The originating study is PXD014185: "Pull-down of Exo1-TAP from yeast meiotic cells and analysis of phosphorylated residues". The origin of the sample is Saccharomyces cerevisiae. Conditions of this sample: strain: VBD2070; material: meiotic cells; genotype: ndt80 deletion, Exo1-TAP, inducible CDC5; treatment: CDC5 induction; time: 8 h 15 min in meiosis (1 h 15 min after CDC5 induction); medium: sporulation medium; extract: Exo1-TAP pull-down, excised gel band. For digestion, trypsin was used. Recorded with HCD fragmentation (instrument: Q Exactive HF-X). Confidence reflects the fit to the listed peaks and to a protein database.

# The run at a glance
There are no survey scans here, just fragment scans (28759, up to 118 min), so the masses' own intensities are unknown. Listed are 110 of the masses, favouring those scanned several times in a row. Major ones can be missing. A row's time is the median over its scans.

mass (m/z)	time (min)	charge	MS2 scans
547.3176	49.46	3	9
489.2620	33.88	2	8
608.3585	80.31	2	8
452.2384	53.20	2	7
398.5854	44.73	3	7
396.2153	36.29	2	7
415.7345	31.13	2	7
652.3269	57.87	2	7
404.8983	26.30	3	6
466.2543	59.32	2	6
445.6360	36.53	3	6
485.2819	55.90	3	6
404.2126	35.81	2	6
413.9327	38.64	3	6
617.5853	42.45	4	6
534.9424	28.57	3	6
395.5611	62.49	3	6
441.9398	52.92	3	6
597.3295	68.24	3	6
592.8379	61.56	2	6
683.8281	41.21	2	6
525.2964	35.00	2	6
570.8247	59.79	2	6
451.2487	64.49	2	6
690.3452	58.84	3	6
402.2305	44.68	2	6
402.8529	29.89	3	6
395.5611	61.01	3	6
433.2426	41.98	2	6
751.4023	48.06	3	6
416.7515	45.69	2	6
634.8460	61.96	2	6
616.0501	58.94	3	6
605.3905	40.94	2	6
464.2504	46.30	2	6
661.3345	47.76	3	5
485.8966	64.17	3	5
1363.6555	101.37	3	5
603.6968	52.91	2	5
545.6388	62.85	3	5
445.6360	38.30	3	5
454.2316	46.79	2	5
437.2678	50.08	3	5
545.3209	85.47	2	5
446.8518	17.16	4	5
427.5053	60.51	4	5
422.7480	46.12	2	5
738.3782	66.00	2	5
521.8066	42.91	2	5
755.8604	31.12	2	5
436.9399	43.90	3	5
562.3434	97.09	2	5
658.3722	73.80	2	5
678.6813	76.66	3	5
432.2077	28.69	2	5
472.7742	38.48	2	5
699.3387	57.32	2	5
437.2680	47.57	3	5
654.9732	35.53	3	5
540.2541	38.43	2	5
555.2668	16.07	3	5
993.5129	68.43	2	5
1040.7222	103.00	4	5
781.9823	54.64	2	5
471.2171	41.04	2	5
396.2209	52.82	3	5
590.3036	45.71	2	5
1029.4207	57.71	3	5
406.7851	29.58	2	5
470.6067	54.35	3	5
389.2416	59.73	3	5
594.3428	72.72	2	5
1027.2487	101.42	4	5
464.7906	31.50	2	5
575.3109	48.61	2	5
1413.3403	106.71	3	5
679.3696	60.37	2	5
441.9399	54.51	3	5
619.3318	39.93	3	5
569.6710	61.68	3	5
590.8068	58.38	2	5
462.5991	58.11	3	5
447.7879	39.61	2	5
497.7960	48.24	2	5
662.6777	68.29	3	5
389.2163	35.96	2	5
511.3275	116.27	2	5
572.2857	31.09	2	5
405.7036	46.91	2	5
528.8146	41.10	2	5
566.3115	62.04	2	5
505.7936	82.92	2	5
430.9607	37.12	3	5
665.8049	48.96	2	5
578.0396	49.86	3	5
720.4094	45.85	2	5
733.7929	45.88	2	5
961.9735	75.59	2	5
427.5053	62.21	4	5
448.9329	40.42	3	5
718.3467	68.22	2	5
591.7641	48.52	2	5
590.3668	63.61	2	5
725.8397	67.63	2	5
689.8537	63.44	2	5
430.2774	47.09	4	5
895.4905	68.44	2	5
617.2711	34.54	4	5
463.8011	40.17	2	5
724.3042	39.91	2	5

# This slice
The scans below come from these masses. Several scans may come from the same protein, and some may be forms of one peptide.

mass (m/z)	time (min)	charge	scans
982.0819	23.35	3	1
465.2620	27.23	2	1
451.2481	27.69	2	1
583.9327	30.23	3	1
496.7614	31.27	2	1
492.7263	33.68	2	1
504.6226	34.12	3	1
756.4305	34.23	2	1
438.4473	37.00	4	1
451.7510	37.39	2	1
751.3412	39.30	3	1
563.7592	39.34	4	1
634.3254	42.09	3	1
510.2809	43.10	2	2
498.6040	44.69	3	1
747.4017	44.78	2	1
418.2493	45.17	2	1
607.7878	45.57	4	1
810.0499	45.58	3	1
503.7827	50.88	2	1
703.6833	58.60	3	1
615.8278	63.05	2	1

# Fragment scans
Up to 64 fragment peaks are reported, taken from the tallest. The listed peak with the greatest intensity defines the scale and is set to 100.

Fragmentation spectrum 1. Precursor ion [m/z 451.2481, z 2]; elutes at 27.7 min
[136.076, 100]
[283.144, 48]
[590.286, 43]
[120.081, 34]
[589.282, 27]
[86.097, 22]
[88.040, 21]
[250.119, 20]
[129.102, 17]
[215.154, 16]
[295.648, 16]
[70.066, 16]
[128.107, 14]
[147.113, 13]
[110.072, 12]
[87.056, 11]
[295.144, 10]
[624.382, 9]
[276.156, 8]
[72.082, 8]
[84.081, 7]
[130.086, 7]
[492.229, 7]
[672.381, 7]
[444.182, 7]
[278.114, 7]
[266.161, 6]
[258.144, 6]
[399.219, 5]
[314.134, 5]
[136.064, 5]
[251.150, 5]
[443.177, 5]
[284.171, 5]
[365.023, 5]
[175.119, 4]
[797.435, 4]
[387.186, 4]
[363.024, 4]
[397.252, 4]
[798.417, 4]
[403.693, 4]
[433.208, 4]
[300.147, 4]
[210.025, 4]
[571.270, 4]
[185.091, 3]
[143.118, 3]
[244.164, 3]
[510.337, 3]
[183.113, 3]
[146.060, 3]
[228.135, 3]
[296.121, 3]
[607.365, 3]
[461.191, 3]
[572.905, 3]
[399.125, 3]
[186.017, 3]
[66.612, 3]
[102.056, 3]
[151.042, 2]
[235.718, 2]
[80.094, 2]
Identified fragments: 147.113 = y1 +K, 284.171 = y2 +H, 397.252 = y3 +L, 510.337 = y4 +L, 624.382 = y5 +N, 278.114 = b2 +NY, 129.102 = y1-H2O, 130.086 = y1-NH3, 266.161 = y2-H2O, 87.056 = a1, 250.119 = a2, 84.081 = Imm-K-NH3, 86.097 = Imm-L/I, 110.072 = Imm-H, 136.076 = Imm-Y
Peptide call: NYNLLHK (prob. 0.95)
Source protein: Meiotic activator RIM4 (RIM4, P38741)

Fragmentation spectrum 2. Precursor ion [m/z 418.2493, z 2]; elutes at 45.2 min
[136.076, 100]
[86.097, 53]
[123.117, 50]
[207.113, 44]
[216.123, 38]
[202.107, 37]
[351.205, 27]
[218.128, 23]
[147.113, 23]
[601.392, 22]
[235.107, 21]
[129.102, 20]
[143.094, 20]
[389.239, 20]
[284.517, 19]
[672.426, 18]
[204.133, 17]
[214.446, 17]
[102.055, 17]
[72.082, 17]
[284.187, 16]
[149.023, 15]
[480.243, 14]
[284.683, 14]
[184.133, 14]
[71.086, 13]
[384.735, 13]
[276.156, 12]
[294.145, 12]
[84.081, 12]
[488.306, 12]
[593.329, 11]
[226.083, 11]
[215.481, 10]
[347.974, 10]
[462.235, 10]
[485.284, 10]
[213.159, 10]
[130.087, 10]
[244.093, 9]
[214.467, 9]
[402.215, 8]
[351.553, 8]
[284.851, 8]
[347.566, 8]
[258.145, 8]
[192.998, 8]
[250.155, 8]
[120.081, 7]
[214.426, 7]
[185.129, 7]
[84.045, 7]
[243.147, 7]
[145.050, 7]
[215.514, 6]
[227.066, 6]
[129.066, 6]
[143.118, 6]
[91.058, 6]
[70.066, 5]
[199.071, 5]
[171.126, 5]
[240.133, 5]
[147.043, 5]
Identified fragments: 147.113 = y1 +K, 276.156 = y2 +E, 389.239 = y3 +L, 488.306 = y4 +V, 601.392 = y5 +L, 672.426 = y6 +A, 235.107 = b2 +YA, 129.102 = y1-H2O, 130.087 = y1-NH3, 258.145 = y2-H2O, 207.113 = a2, 72.082 = Imm-V, 84.045 = Imm-E-H2O, 84.081 = Imm-K-NH3, 86.097 = Imm-L/I, 102.055 = Imm-E, 136.076 = Imm-Y
Peptide call: YALVLEK (prob. 0.99)
Source protein: Chromatin structure-remodeling complex subunit RSC2 (RSC2, Q06488)

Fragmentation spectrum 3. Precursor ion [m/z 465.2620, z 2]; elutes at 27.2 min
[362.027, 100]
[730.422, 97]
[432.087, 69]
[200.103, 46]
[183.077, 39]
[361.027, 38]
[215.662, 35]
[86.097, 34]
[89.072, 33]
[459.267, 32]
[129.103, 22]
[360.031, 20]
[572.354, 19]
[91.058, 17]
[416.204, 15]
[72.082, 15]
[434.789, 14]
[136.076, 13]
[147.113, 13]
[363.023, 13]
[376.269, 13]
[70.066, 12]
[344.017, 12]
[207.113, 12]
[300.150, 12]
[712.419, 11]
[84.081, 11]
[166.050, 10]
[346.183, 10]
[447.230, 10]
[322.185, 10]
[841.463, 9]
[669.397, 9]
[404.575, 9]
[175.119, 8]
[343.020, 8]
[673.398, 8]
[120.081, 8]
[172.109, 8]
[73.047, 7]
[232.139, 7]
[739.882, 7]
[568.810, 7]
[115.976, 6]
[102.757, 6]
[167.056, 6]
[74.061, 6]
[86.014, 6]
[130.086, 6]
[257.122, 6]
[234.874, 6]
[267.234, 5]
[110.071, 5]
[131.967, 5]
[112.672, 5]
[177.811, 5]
Identified fragments: 175.119 = y1 +R, 232.139 = y2 +G, 346.183 = y3 +N, 459.267 = y4 +L, 572.354 = y5 +L, 673.398 = y6 +T, 730.422 = y7 +G, 200.103 = b2 +AQ, 257.122 = b3 +G, 712.419 = y7-H2O, 841.463 = y8-NH3, 183.077 = b2-NH3, 172.109 = a2, 74.061 = Imm-T, 86.097 = Imm-L/I
Peptide call: AQGTLLNGR (prob. 0.99)
Source protein: Meiotic activator RIM4 (RIM4, P38741)

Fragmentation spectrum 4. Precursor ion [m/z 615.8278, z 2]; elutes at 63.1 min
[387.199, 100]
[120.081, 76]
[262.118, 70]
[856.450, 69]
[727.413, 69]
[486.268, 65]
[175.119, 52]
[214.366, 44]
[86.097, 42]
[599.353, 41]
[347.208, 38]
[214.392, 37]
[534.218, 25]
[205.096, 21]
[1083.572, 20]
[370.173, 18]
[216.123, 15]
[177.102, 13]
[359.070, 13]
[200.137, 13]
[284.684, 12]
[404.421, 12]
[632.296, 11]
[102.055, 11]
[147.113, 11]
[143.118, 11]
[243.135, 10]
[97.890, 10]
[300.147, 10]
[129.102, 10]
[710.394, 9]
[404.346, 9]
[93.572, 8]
Identified fragments: 175.119 = y1 +R, 387.199 = y3 +PD, 486.268 = y4 +V, 599.353 = y5 +I, 727.413 = y6 +Q, 856.450 = y7 +E, 1083.572 = y10 +GGL, 205.096 = b2 +FG, 262.118 = b3 +G, 632.296 = b6 +LEQ, 370.173 = y3-NH3, 710.394 = y6-NH3, 177.102 = a2, 243.135 = int. LE, 86.097 = Imm-L/I, 102.055 = Imm-E, 120.081 = Imm-F
Peptide call: FGGLEQIVPDR (prob. 0.99)
Source protein: Meiotic activator RIM4 (RIM4, P38741)

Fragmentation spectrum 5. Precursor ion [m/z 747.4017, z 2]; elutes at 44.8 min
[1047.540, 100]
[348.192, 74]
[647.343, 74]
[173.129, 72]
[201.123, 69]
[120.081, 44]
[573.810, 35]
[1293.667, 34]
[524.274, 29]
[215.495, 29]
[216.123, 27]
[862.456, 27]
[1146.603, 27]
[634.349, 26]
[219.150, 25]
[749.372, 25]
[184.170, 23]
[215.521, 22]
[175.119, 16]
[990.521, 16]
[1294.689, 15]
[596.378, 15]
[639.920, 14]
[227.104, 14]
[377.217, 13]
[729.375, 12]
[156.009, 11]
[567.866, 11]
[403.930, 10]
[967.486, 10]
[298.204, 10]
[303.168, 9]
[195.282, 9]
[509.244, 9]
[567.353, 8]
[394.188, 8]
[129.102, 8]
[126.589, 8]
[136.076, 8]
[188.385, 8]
Identified fragments: 175.119 = y1 +R, 377.217 = y3 +TT, 634.349 = y5 +KE, 749.372 = y6 +D, 862.456 = y7 +L, 990.521 = y8 +Q, 1047.540 = y9 +G, 524.274 = y9++, 1146.603 = y10 +V, 573.810 = y10++, 1293.667 = y11 +F, 647.343 = y11++, 201.123 = b2 +SI, 348.192 = b3 +F, 173.129 = a2, 120.081 = Imm-F
Peptide call: SIFVGQLDKETTR (prob. 0.99)
Source protein: Meiotic activator RIM4 (RIM4, P38741)

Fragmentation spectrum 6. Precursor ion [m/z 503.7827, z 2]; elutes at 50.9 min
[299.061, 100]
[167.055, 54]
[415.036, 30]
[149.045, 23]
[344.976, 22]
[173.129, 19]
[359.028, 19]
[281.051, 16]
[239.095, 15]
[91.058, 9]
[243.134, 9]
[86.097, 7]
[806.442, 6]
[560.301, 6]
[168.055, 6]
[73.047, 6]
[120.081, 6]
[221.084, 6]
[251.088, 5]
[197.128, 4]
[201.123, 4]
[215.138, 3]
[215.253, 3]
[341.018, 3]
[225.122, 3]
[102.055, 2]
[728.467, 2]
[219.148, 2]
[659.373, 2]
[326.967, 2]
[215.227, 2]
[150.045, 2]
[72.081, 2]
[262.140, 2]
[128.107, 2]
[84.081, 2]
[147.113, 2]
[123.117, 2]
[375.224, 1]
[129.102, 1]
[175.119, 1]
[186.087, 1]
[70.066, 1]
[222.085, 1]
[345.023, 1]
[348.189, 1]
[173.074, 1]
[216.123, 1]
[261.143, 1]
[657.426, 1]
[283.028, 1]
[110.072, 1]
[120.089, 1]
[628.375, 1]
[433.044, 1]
Compared with scan 5, the neutral mass is about 487.24 Da lighter. Recurring here: that scan's b2 and b3. Shifted by that mass: scan 5's y5 to 147.113 (y1 here), y6 to 262.140 (y2 here), y7 to 375.224 (y3 here), y9 to 560.301 (y5 here), y10 to 659.373 (y6 here).
Identified fragments: 147.113 = y1 +K, 262.140 = y2 +D, 375.224 = y3 +L, 560.301 = y5 +GQ, 659.373 = y6 +V, 806.442 = y7 +F, 201.123 = b2 +SI, 348.189 = b3 +F, 129.102 = y1-H2O, 173.129 = a2, 72.081 = Imm-V, 84.081 = Imm-K-NH3, 86.097 = Imm-L/I, 120.081 = Imm-F
Peptide call: SIFVGQLDK (prob. 0.85)
Source protein: Meiotic activator RIM4 (RIM4, P38741)

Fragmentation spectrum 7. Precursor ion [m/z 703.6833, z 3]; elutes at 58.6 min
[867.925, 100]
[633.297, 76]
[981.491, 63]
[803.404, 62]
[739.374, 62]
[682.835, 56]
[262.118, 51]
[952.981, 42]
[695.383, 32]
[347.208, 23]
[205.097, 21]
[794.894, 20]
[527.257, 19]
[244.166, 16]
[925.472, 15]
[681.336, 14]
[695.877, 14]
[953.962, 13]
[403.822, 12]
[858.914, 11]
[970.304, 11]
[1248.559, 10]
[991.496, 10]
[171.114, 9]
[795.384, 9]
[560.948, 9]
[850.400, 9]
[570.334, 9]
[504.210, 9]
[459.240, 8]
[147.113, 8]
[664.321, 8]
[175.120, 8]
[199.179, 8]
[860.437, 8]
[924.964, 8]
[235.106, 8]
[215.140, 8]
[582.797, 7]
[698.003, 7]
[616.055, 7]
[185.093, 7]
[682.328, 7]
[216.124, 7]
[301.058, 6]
Compared with scan 4, this peptide measures about 878.39 Da heavier. The peaks in common include scan 4's b2, b3 and y1.
Identified fragments: 175.120 = y1 +R, 681.336 = y5, 527.257 = y8++ +RTD, 633.297 = y10++ +PD, 682.835 = y11++ +V, 739.374 = y12++ +I, 803.404 = y13++ +Q, 867.925 = y14++ +E, 952.981 = y16++ +GL, 981.491 = y17++ +G, 205.097 = b2 +FG, 262.118 = b3 +G, 1248.559 = y10-NH3, 794.894 = y13-NH3++, 858.914 = y14-H2O++, 698.003 = precursor-NH3+++, 171.114 = int. GL
Peptide call: FGGLEQIVPDRTDNQYTR (prob. 0.99)
Source protein: Meiotic activator RIM4 (RIM4, P38741)

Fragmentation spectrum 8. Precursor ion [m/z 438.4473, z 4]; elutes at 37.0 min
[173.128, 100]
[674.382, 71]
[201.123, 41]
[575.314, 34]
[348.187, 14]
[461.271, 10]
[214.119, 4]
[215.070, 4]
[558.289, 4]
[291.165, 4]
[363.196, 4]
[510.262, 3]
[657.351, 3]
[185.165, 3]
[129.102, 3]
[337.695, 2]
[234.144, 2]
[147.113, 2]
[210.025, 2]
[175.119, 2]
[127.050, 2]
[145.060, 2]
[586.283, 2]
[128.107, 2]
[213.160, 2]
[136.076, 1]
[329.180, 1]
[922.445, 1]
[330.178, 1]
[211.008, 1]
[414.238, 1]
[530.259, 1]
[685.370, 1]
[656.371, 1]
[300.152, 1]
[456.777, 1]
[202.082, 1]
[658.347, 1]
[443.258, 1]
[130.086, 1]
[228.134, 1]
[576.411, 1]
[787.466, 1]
Identified fragments: 175.119 = y1 +R, 363.196 = y3 +ST, 510.262 = y4 +F, 922.445 = y7 +HQF, 530.259 = y8++ +H, 145.060 = a2, 202.082 = a3
Peptide call: N[+0.9840]GGSNFNHHQFFSTR (prob. 0.45); NGGSN[+0.9840]FNHHQFFSTR (prob. 0.10); NGGSNFN[+0.9840]HHQFFSTR (prob. 0.05)
Source protein: Meiotic activator RIM4 (RIM4, P38741), if the peptide is right

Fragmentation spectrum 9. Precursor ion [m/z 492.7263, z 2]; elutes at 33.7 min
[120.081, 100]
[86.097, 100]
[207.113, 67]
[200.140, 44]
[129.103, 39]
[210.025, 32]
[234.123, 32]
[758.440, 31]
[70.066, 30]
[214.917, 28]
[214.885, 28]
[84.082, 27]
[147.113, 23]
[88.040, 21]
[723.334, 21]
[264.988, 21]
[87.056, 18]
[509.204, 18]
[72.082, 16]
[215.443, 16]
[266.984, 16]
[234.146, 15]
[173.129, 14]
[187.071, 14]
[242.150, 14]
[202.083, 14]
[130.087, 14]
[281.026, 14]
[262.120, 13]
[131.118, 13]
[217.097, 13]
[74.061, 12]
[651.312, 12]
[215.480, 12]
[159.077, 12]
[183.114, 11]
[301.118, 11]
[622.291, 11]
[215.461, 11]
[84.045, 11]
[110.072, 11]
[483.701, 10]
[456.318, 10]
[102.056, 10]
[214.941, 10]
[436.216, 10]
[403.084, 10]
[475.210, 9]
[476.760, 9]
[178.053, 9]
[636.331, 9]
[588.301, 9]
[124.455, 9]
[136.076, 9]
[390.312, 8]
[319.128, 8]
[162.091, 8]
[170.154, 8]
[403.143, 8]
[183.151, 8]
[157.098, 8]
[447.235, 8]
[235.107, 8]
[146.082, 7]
Identified fragments: 147.113 = y1 +K, 234.146 = y2 +S, 509.204 = y4 +DC[+57.0215], 622.291 = y5 +I, 723.334 = y6 +T, 262.120 = b2 +NF, 129.103 = y1-H2O, 130.087 = y1-NH3, 87.056 = a1, 234.123 = a2, 74.061 = Imm-T, 84.082 = Imm-K-NH3, 86.097 = Imm-L/I, 88.040 = Imm-D, 120.081 = Imm-F
Peptide call: NFTIDC[+57.0215]SK (prob. 0.98)
Source protein: Protein transport protein SEC24 (SEC24, P40482)

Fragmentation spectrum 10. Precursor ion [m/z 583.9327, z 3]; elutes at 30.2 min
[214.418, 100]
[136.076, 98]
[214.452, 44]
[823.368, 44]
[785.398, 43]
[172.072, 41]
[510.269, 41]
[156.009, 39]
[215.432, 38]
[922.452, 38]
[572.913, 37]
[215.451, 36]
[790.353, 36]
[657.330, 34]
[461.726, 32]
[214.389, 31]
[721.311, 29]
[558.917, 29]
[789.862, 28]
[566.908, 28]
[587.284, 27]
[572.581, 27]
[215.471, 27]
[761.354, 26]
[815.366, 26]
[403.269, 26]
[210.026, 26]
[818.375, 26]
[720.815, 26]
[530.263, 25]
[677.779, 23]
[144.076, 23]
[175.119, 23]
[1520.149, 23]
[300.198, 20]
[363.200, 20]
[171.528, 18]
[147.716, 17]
Identified fragments: 175.119 = y1 +R, 363.200 = y3 +ST, 510.269 = y4 +F, 657.330 = y5 +F, 785.398 = y6 +Q, 922.452 = y7 +H, 461.726 = y7++, 530.263 = y8++ +H, 587.284 = y9++ +N, 761.354 = y12++ +SNF, 789.862 = y13++ +G, 818.375 = y14++ +G, 172.072 = b2 +NG, 144.076 = a2
Peptide call: NGGSNFNHHQFFSTR (prob. 0.99)
Source protein: Meiotic activator RIM4 (RIM4, P38741)

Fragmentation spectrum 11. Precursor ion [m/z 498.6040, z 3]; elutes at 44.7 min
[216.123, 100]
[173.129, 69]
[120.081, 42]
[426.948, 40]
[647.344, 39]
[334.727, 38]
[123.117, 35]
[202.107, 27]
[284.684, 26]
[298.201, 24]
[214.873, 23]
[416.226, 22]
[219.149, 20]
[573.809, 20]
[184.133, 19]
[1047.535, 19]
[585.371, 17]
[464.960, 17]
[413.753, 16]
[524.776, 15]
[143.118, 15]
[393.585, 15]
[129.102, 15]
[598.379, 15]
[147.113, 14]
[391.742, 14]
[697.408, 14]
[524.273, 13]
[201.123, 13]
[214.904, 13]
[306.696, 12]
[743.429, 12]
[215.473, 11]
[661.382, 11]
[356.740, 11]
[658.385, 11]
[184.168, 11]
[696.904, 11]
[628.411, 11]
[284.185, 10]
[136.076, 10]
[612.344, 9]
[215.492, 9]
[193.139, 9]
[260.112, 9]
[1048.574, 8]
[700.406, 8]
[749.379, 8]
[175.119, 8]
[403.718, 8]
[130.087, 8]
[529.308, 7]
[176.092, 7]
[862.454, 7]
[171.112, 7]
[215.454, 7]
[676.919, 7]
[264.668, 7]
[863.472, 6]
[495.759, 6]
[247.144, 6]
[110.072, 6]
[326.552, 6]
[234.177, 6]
Same neutral mass as scan 5, at another charge and at about the same time. Recurring here: that scan's b2, y1, y6, y7, y9, y9++, y10++ and y11++.
Identified fragments: 175.119 = y1 +R, 749.379 = y6, 862.454 = y7 +L, 495.759 = y8++ +Q, 1047.535 = y9 +G, 524.273 = y9++, 573.809 = y10++ +V, 647.344 = y11++ +F, 201.123 = b2 +SI, 173.129 = a2, 120.081 = Imm-F, 524.776 = y9++ isotope
Peptide call: SIFVGQLDKETTR (prob. 0.99)
Source protein: Meiotic activator RIM4 (RIM4, P38741)

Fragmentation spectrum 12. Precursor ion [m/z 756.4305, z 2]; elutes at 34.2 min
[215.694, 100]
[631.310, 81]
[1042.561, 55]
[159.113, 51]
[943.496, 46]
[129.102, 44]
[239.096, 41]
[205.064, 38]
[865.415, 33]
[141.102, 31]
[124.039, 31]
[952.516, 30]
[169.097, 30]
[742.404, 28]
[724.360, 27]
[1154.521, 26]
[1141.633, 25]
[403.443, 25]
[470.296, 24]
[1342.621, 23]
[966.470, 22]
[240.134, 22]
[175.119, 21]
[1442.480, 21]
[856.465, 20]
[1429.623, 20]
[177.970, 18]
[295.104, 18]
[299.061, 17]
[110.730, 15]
Identified fragments: 175.119 = y1 +R, 856.465 = y9, 943.496 = y10 +S, 1042.561 = y11 +V, 1141.633 = y12 +V, 470.296 = b4, 240.134 = b2-H2O
Peptide call: KEIVVSNTAGGAPLR (prob. 0.90)
Source protein: Protein transport protein SEC24 (SEC24, P40482)

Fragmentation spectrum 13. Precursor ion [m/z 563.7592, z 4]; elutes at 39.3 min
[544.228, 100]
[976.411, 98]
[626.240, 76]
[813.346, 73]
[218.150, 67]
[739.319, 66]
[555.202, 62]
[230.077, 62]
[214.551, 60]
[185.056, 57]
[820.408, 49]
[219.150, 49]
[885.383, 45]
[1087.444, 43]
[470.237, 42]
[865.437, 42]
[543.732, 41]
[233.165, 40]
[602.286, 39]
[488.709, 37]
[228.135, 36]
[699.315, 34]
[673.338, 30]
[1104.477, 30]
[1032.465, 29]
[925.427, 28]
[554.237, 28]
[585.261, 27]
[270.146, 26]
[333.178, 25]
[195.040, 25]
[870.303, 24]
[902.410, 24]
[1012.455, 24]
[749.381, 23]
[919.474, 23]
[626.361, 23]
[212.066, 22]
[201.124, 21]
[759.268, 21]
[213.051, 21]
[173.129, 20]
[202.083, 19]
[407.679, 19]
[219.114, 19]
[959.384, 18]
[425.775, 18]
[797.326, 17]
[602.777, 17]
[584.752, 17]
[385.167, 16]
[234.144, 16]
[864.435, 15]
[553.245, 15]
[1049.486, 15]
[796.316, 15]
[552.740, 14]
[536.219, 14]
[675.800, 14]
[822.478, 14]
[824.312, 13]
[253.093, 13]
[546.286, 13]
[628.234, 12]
Identified fragments: 218.150 = y2 +AK, 333.178 = y3 +D, 470.237 = y4 +H, 585.261 = y5 +D, 699.315 = y6 +N, 813.346 = y7 +N, 976.411 = y8 +Y, 488.709 = y8++, 1104.477 = y9 +Q, 552.740 = y9++, 675.800 = y11++ +FV, 230.077 = b2 +DN, 902.410 = b8, 1049.486 = b9 +F, 201.124 = y2-NH3, 796.316 = y7-NH3, 959.384 = y8-NH3, 1087.444 = y9-NH3, 543.732 = y9-H2O++, 544.228 = y9-NH3++, 212.066 = b2-H2O, 213.051 = b2-NH3, 553.245 = b5-H2O, 554.237 = b5-NH3, 407.679 = b7-NH3++, 885.383 = b8-NH3, 1032.465 = b9-NH3, 202.083 = a2, 219.114 = int. AF, 228.135 = int. VQ, 253.093 = int. DH
Peptide call: DNANRPYAFVQYNNDHDAK (prob. 0.99)
Source protein: Meiotic activator RIM4 (RIM4, P38741)

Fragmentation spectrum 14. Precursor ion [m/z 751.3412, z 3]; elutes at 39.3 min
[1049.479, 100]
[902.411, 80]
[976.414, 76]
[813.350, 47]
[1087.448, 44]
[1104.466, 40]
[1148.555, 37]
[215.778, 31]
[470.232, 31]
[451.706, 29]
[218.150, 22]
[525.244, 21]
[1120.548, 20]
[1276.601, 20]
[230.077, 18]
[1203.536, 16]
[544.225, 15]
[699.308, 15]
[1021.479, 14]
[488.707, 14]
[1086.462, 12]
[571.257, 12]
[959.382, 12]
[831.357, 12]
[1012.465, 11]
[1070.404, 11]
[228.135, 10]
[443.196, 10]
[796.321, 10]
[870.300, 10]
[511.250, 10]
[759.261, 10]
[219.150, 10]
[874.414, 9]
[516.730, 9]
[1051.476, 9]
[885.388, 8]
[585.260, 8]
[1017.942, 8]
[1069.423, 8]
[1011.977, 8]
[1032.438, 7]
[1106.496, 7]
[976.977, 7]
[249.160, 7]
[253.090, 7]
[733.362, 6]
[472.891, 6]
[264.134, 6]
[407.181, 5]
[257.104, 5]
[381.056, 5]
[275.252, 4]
The same neutral mass as scan 13, in a different charge state and at about the same time. Recurring here: scan 13's y2, y4, y5, y6, y7, y8, y8++ and y9.
Identified fragments: 218.150 = y2 +AK, 470.232 = y4 +HD, 585.260 = y5 +D, 699.308 = y6 +N, 813.350 = y7 +N, 407.181 = y7++, 976.414 = y8 +Y, 488.707 = y8++, 1104.466 = y9 +Q, 1203.536 = y10 +V, 1011.977 = y17++, 230.077 = b2 +DN, 571.257 = b5 +ANR, 902.411 = b8 +PYA, 451.706 = b8++, 1049.479 = b9 +F, 525.244 = b9++, 1148.555 = b10 +V, 1276.601 = b11 +Q, 1017.942 = b17++, 796.321 = y7-NH3, 959.382 = y8-NH3, 1086.462 = y9-H2O, 1087.448 = y9-NH3, 544.225 = y9-NH3++, 885.388 = b8-NH3, 443.196 = b8-NH3++, 1032.438 = b9-NH3, 516.730 = b9-NH3++, 874.414 = a8, 1021.479 = a9, 1120.548 = a10, 228.135 = int. VQ
Peptide call: DNANRPYAFVQYNNDHDAK (prob. 0.99)
Source protein: Meiotic activator RIM4 (RIM4, P38741)

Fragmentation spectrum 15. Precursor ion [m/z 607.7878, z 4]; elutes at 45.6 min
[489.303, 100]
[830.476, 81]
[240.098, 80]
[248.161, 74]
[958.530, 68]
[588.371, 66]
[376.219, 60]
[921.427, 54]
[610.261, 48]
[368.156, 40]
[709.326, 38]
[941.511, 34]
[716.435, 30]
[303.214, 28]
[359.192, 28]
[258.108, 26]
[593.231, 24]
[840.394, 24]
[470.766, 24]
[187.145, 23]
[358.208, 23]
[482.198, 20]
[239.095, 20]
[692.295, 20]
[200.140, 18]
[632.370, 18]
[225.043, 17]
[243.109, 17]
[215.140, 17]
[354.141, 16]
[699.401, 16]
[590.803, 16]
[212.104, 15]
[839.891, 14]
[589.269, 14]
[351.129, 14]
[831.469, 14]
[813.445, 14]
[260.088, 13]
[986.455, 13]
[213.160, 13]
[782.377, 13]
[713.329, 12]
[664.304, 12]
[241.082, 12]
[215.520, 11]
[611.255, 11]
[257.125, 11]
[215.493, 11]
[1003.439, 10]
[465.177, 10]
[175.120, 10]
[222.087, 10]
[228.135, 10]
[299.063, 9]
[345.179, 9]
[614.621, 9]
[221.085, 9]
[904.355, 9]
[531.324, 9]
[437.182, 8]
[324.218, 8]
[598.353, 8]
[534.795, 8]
Identified fragments: 175.120 = y1 +R, 303.214 = y2 +K, 531.324 = y4 +ID, 632.370 = y5 +T, 782.377 = y13++, 839.891 = y14++ +D, 921.427 = y15++ +Y, 614.621 = y15+++, 215.140 = b2 +LT, 187.145 = a2, 840.394 = y14++ isotope
Peptide call: LTSDGIYDDEDKDSEITIDKR (prob. 0.90)
Source protein: Meiotic activator RIM4 (RIM4, P38741)

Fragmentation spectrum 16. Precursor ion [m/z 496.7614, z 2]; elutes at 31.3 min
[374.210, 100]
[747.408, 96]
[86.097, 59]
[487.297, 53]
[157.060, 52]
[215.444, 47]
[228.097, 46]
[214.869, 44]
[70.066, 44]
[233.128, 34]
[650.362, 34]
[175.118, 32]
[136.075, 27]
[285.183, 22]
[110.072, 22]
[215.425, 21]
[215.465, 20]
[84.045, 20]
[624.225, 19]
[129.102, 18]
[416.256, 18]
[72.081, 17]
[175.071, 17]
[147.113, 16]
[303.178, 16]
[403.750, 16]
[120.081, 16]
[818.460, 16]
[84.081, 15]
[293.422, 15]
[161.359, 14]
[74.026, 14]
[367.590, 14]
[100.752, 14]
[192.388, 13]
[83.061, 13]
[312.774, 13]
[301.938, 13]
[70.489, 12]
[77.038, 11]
Identified fragments: 175.118 = y1 +R, 303.178 = y2 +Q, 416.256 = y3 +L, 487.297 = y4 +A, 650.362 = y5 +Y, 747.408 = y6 +P, 374.210 = y6++, 818.460 = y7 +A, 175.071 = b2 +SS, 157.060 = b2-H2O, 228.097 = b3-H2O, 70.066 = Imm-P, 84.045 = Imm-Q-NH3, 86.097 = Imm-L/I, 136.075 = Imm-Y
Peptide call: SSAPYALQR (prob. 0.99)
Source protein: Factor arrest protein 11 (FAR11, P53917)

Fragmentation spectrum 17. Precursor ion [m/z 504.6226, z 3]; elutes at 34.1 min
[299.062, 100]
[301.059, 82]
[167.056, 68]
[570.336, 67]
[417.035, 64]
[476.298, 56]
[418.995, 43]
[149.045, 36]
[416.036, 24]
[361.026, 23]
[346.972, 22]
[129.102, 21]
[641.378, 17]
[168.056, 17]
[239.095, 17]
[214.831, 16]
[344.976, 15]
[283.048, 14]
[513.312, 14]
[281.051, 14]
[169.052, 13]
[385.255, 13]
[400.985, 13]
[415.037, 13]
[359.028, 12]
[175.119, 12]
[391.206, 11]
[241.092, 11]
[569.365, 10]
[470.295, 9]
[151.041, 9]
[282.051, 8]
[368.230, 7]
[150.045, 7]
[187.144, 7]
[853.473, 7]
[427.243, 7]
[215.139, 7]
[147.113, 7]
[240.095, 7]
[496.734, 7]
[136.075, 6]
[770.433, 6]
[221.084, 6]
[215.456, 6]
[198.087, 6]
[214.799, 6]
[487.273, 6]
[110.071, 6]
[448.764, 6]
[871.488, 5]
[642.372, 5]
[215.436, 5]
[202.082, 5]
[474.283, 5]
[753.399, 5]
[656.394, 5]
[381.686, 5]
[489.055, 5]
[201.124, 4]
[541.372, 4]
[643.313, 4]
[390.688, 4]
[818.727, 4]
Identified fragments: 175.119 = y1 +R, 385.255 = y3 +PL, 513.312 = y5 +GA, 570.336 = y6 +G, 641.378 = y7 +A, 470.295 = b4, 569.365 = b5 +V, 656.394 = b6 +S, 770.433 = b7 +N, 871.488 = b8 +T, 368.230 = y3-NH3, 853.473 = b8-H2O, 427.243 = b8-H2O++, 541.372 = a5
Peptide call: KEIVVSNTAGGAPLR (prob. 0.99)
Source protein: Protein transport protein SEC24 (SEC24, P40482)

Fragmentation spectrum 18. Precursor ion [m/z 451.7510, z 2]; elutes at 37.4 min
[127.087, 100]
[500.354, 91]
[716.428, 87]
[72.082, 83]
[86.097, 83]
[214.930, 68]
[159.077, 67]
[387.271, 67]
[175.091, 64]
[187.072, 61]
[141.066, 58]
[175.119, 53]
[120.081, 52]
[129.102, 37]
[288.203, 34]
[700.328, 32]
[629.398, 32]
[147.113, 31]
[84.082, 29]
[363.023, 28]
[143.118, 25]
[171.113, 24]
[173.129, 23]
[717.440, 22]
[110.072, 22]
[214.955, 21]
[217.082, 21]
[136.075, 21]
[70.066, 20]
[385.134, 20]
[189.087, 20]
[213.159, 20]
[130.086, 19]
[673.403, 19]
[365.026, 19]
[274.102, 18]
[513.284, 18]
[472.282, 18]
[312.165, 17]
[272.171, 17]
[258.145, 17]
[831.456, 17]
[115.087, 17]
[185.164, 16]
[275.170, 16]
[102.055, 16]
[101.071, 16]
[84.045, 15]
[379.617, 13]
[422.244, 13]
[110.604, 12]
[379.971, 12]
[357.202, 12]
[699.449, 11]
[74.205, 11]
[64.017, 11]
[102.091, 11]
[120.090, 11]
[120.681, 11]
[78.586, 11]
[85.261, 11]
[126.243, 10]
Identified fragments: 175.119 = y1 +R, 288.203 = y2 +I, 387.271 = y3 +V, 500.354 = y4 +L, 629.398 = y5 +E, 716.428 = y6 +S, 831.456 = y7 +D, 187.072 = b2 +AD, 274.102 = b3 +S, 385.134 = b4-H2O, 159.077 = a2, 72.082 = Imm-V, 84.045 = Imm-E-H2O, 86.097 = Imm-L/I, 102.055 = Imm-E
Peptide call: ADSELVIR (prob. 0.99)
Source protein: Meiotic activator RIM4 (RIM4, P38741)

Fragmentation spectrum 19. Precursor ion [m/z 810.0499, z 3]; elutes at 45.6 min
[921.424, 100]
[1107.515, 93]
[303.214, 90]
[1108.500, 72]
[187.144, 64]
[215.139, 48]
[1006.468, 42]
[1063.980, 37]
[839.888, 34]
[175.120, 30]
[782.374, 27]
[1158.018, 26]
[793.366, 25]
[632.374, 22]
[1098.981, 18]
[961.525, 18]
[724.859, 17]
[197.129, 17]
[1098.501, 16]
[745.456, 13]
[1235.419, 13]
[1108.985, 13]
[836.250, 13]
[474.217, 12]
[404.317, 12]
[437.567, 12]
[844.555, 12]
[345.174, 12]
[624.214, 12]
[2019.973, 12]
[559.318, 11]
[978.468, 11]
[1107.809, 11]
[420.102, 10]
The same neutral mass as scan 15, in a different charge state and at about the same time. The peaks in common include scan 15's b2, y1, y2, y5, y13++, y14++ and y15++.
Identified fragments: 175.120 = y1 +R, 303.214 = y2 +K, 632.374 = y5 +TID, 745.456 = y6 +I, 961.525 = y8 +SE, 724.859 = y12++, 782.374 = y13++ +D, 839.888 = y14++ +D, 921.424 = y15++ +Y, 1006.468 = y17++ +GI, 1063.980 = y18++ +D, 1107.515 = y19++ +S, 1158.018 = y20++ +T, 215.139 = b2 +LT, 474.217 = b5 +SDG, 1098.501 = y19-H2O++, 1098.981 = y19-NH3++, 197.129 = b2-H2O, 187.144 = a2
Peptide call: LTSDGIYDDEDKDSEITIDKR (prob. 0.99)
Source protein: Meiotic activator RIM4 (RIM4, P38741)

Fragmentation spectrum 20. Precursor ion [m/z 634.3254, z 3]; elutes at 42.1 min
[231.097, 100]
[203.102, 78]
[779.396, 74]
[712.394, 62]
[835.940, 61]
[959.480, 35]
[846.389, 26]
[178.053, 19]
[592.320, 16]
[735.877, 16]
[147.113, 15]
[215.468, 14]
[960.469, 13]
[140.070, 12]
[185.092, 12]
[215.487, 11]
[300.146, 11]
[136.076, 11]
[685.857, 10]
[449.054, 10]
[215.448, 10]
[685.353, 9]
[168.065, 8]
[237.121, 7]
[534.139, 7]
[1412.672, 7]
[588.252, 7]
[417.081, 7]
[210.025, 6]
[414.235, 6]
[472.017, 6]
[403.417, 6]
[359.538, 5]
Identified fragments: 147.113 = y1 +K, 712.394 = y7, 592.320 = y11++, 685.353 = y13++ +AD, 735.877 = y14++ +T, 779.396 = y15++ +S, 835.940 = y16++ +I, 231.097 = b2 +TE, 414.235 = y4-NH3, 203.102 = a2, 185.092 = int. PS, 685.857 = y13++ isotope
Peptide call: TEISTADSLRDPPSNGLK (prob. 0.90)
Source protein: Meiotic activator RIM4 (RIM4, P38741)

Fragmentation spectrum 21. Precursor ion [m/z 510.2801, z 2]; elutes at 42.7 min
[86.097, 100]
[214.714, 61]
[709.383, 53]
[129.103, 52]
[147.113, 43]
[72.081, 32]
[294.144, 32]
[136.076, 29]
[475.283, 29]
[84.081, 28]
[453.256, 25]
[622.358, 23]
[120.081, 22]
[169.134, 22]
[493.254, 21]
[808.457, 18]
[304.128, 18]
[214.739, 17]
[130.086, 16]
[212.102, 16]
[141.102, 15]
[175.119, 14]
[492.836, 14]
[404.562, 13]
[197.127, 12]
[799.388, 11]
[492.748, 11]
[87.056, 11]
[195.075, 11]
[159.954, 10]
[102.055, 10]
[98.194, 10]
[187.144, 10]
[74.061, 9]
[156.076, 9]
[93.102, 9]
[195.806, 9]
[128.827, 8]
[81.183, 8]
Identified fragments: 147.113 = y1 +K, 475.283 = y4 +NTL, 622.358 = y5 +F, 709.383 = y6 +S, 808.457 = y7 +V, 453.256 = y8++ +P, 212.102 = b2 +NP, 129.103 = y1-H2O, 130.086 = y1-NH3, 195.075 = b2-NH3, 294.144 = b3-NH3, 87.056 = a1, 169.134 = int. PV-CO, 197.127 = int. PV, 72.081 = Imm-V, 74.061 = Imm-T, 84.081 = Imm-K-NH3, 86.097 = Imm-L/I, 120.081 = Imm-F
Peptide call: NPVSFNTLK (prob. 0.99)
Source protein: Chromatin structure-remodeling complex subunit RSC2 (RSC2, Q06488)

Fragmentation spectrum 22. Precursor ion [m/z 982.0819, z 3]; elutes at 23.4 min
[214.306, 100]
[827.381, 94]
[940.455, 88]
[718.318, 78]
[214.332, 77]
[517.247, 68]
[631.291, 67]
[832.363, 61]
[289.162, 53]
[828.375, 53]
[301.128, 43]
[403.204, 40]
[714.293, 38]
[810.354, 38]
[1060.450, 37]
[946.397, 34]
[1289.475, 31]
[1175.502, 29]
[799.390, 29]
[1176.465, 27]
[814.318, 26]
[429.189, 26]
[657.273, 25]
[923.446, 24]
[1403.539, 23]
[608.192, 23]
Identified fragments: 289.162 = y2 +NR, 403.204 = y3 +N, 517.247 = y4 +N, 631.291 = y5 +N, 718.318 = y6 +S, 832.363 = y7 +N, 946.397 = y8 +N, 1060.450 = y9 +N, 301.128 = b2 +YH, 429.189 = b3 +Q, 657.273 = b5 +NN, 714.293 = b6 +G, 827.381 = b7 +I, 940.455 = b8 +I, 810.354 = b7-NH3, 923.446 = b8-NH3
Peptide call: YHQNNGIINNDGSNNNDNNNSNNNNR (prob. 0.99)
Source protein: Meiotic activator RIM4 (RIM4, P38741)

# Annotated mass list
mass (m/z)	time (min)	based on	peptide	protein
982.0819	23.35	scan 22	YHQNNGIINNDGSNNNDNNNSNNNNR	RIM4
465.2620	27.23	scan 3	AQGTLLNGR	RIM4
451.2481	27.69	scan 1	NYNLLHK	RIM4
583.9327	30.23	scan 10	NGGSNFNHHQFFSTR	RIM4
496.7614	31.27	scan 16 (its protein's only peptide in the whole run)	SSAPYALQR	FAR11 (rests on one peptide)
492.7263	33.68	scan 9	NFTIDC[+57.0215]SK	SEC24
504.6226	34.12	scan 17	KEIVVSNTAGGAPLR	SEC24
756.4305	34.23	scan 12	KEIVVSNTAGGAPLR	SEC24
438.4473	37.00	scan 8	N[+0.9840]GGSNFNHHQFFSTR (only a guess)	RIM4, if the peptide is right
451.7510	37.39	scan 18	ADSELVIR	RIM4
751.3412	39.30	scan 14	DNANRPYAFVQYNNDHDAK	RIM4
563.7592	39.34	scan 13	DNANRPYAFVQYNNDHDAK	RIM4
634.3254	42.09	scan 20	TEISTADSLRDPPSNGLK	RIM4
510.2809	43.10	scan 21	NPVSFNTLK	RSC2
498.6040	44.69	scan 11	SIFVGQLDKETTR	RIM4
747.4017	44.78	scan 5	SIFVGQLDKETTR	RIM4
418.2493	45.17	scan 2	YALVLEK	RSC2
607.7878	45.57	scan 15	LTSDGIYDDEDKDSEITIDKR	RIM4
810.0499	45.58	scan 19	LTSDGIYDDEDKDSEITIDKR	RIM4
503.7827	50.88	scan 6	SIFVGQLDK	RIM4
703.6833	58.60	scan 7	FGGLEQIVPDRTDNQYTR	RIM4
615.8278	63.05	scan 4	FGGLEQIVPDR	RIM4

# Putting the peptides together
- Scans 1, 3, 4, 5, 6, 7, 10, 11, 13, 14, 15, 18, 19, 20 and 22: 12 peptides of Meiotic activator RIM4 (RIM4, P38741). These scans cover residues 3-28, 131-149, 155-163, 196-213, 261-267, 275-300, 326-359 and 432-446 of its 713 residues. Scan 8 may belong here too.
- Scans 2 and 21: 2 peptides of Chromatin structure-remodeling complex subunit RSC2 (RSC2, Q06488). These scans cover residues 61-69 and 105-111 of its 889 residues.
- Scans 9, 12 and 17: 2 peptides of Protein transport protein SEC24 (SEC24, P40482). These scans cover residues 485-492 and 688-702 of its 926 residues.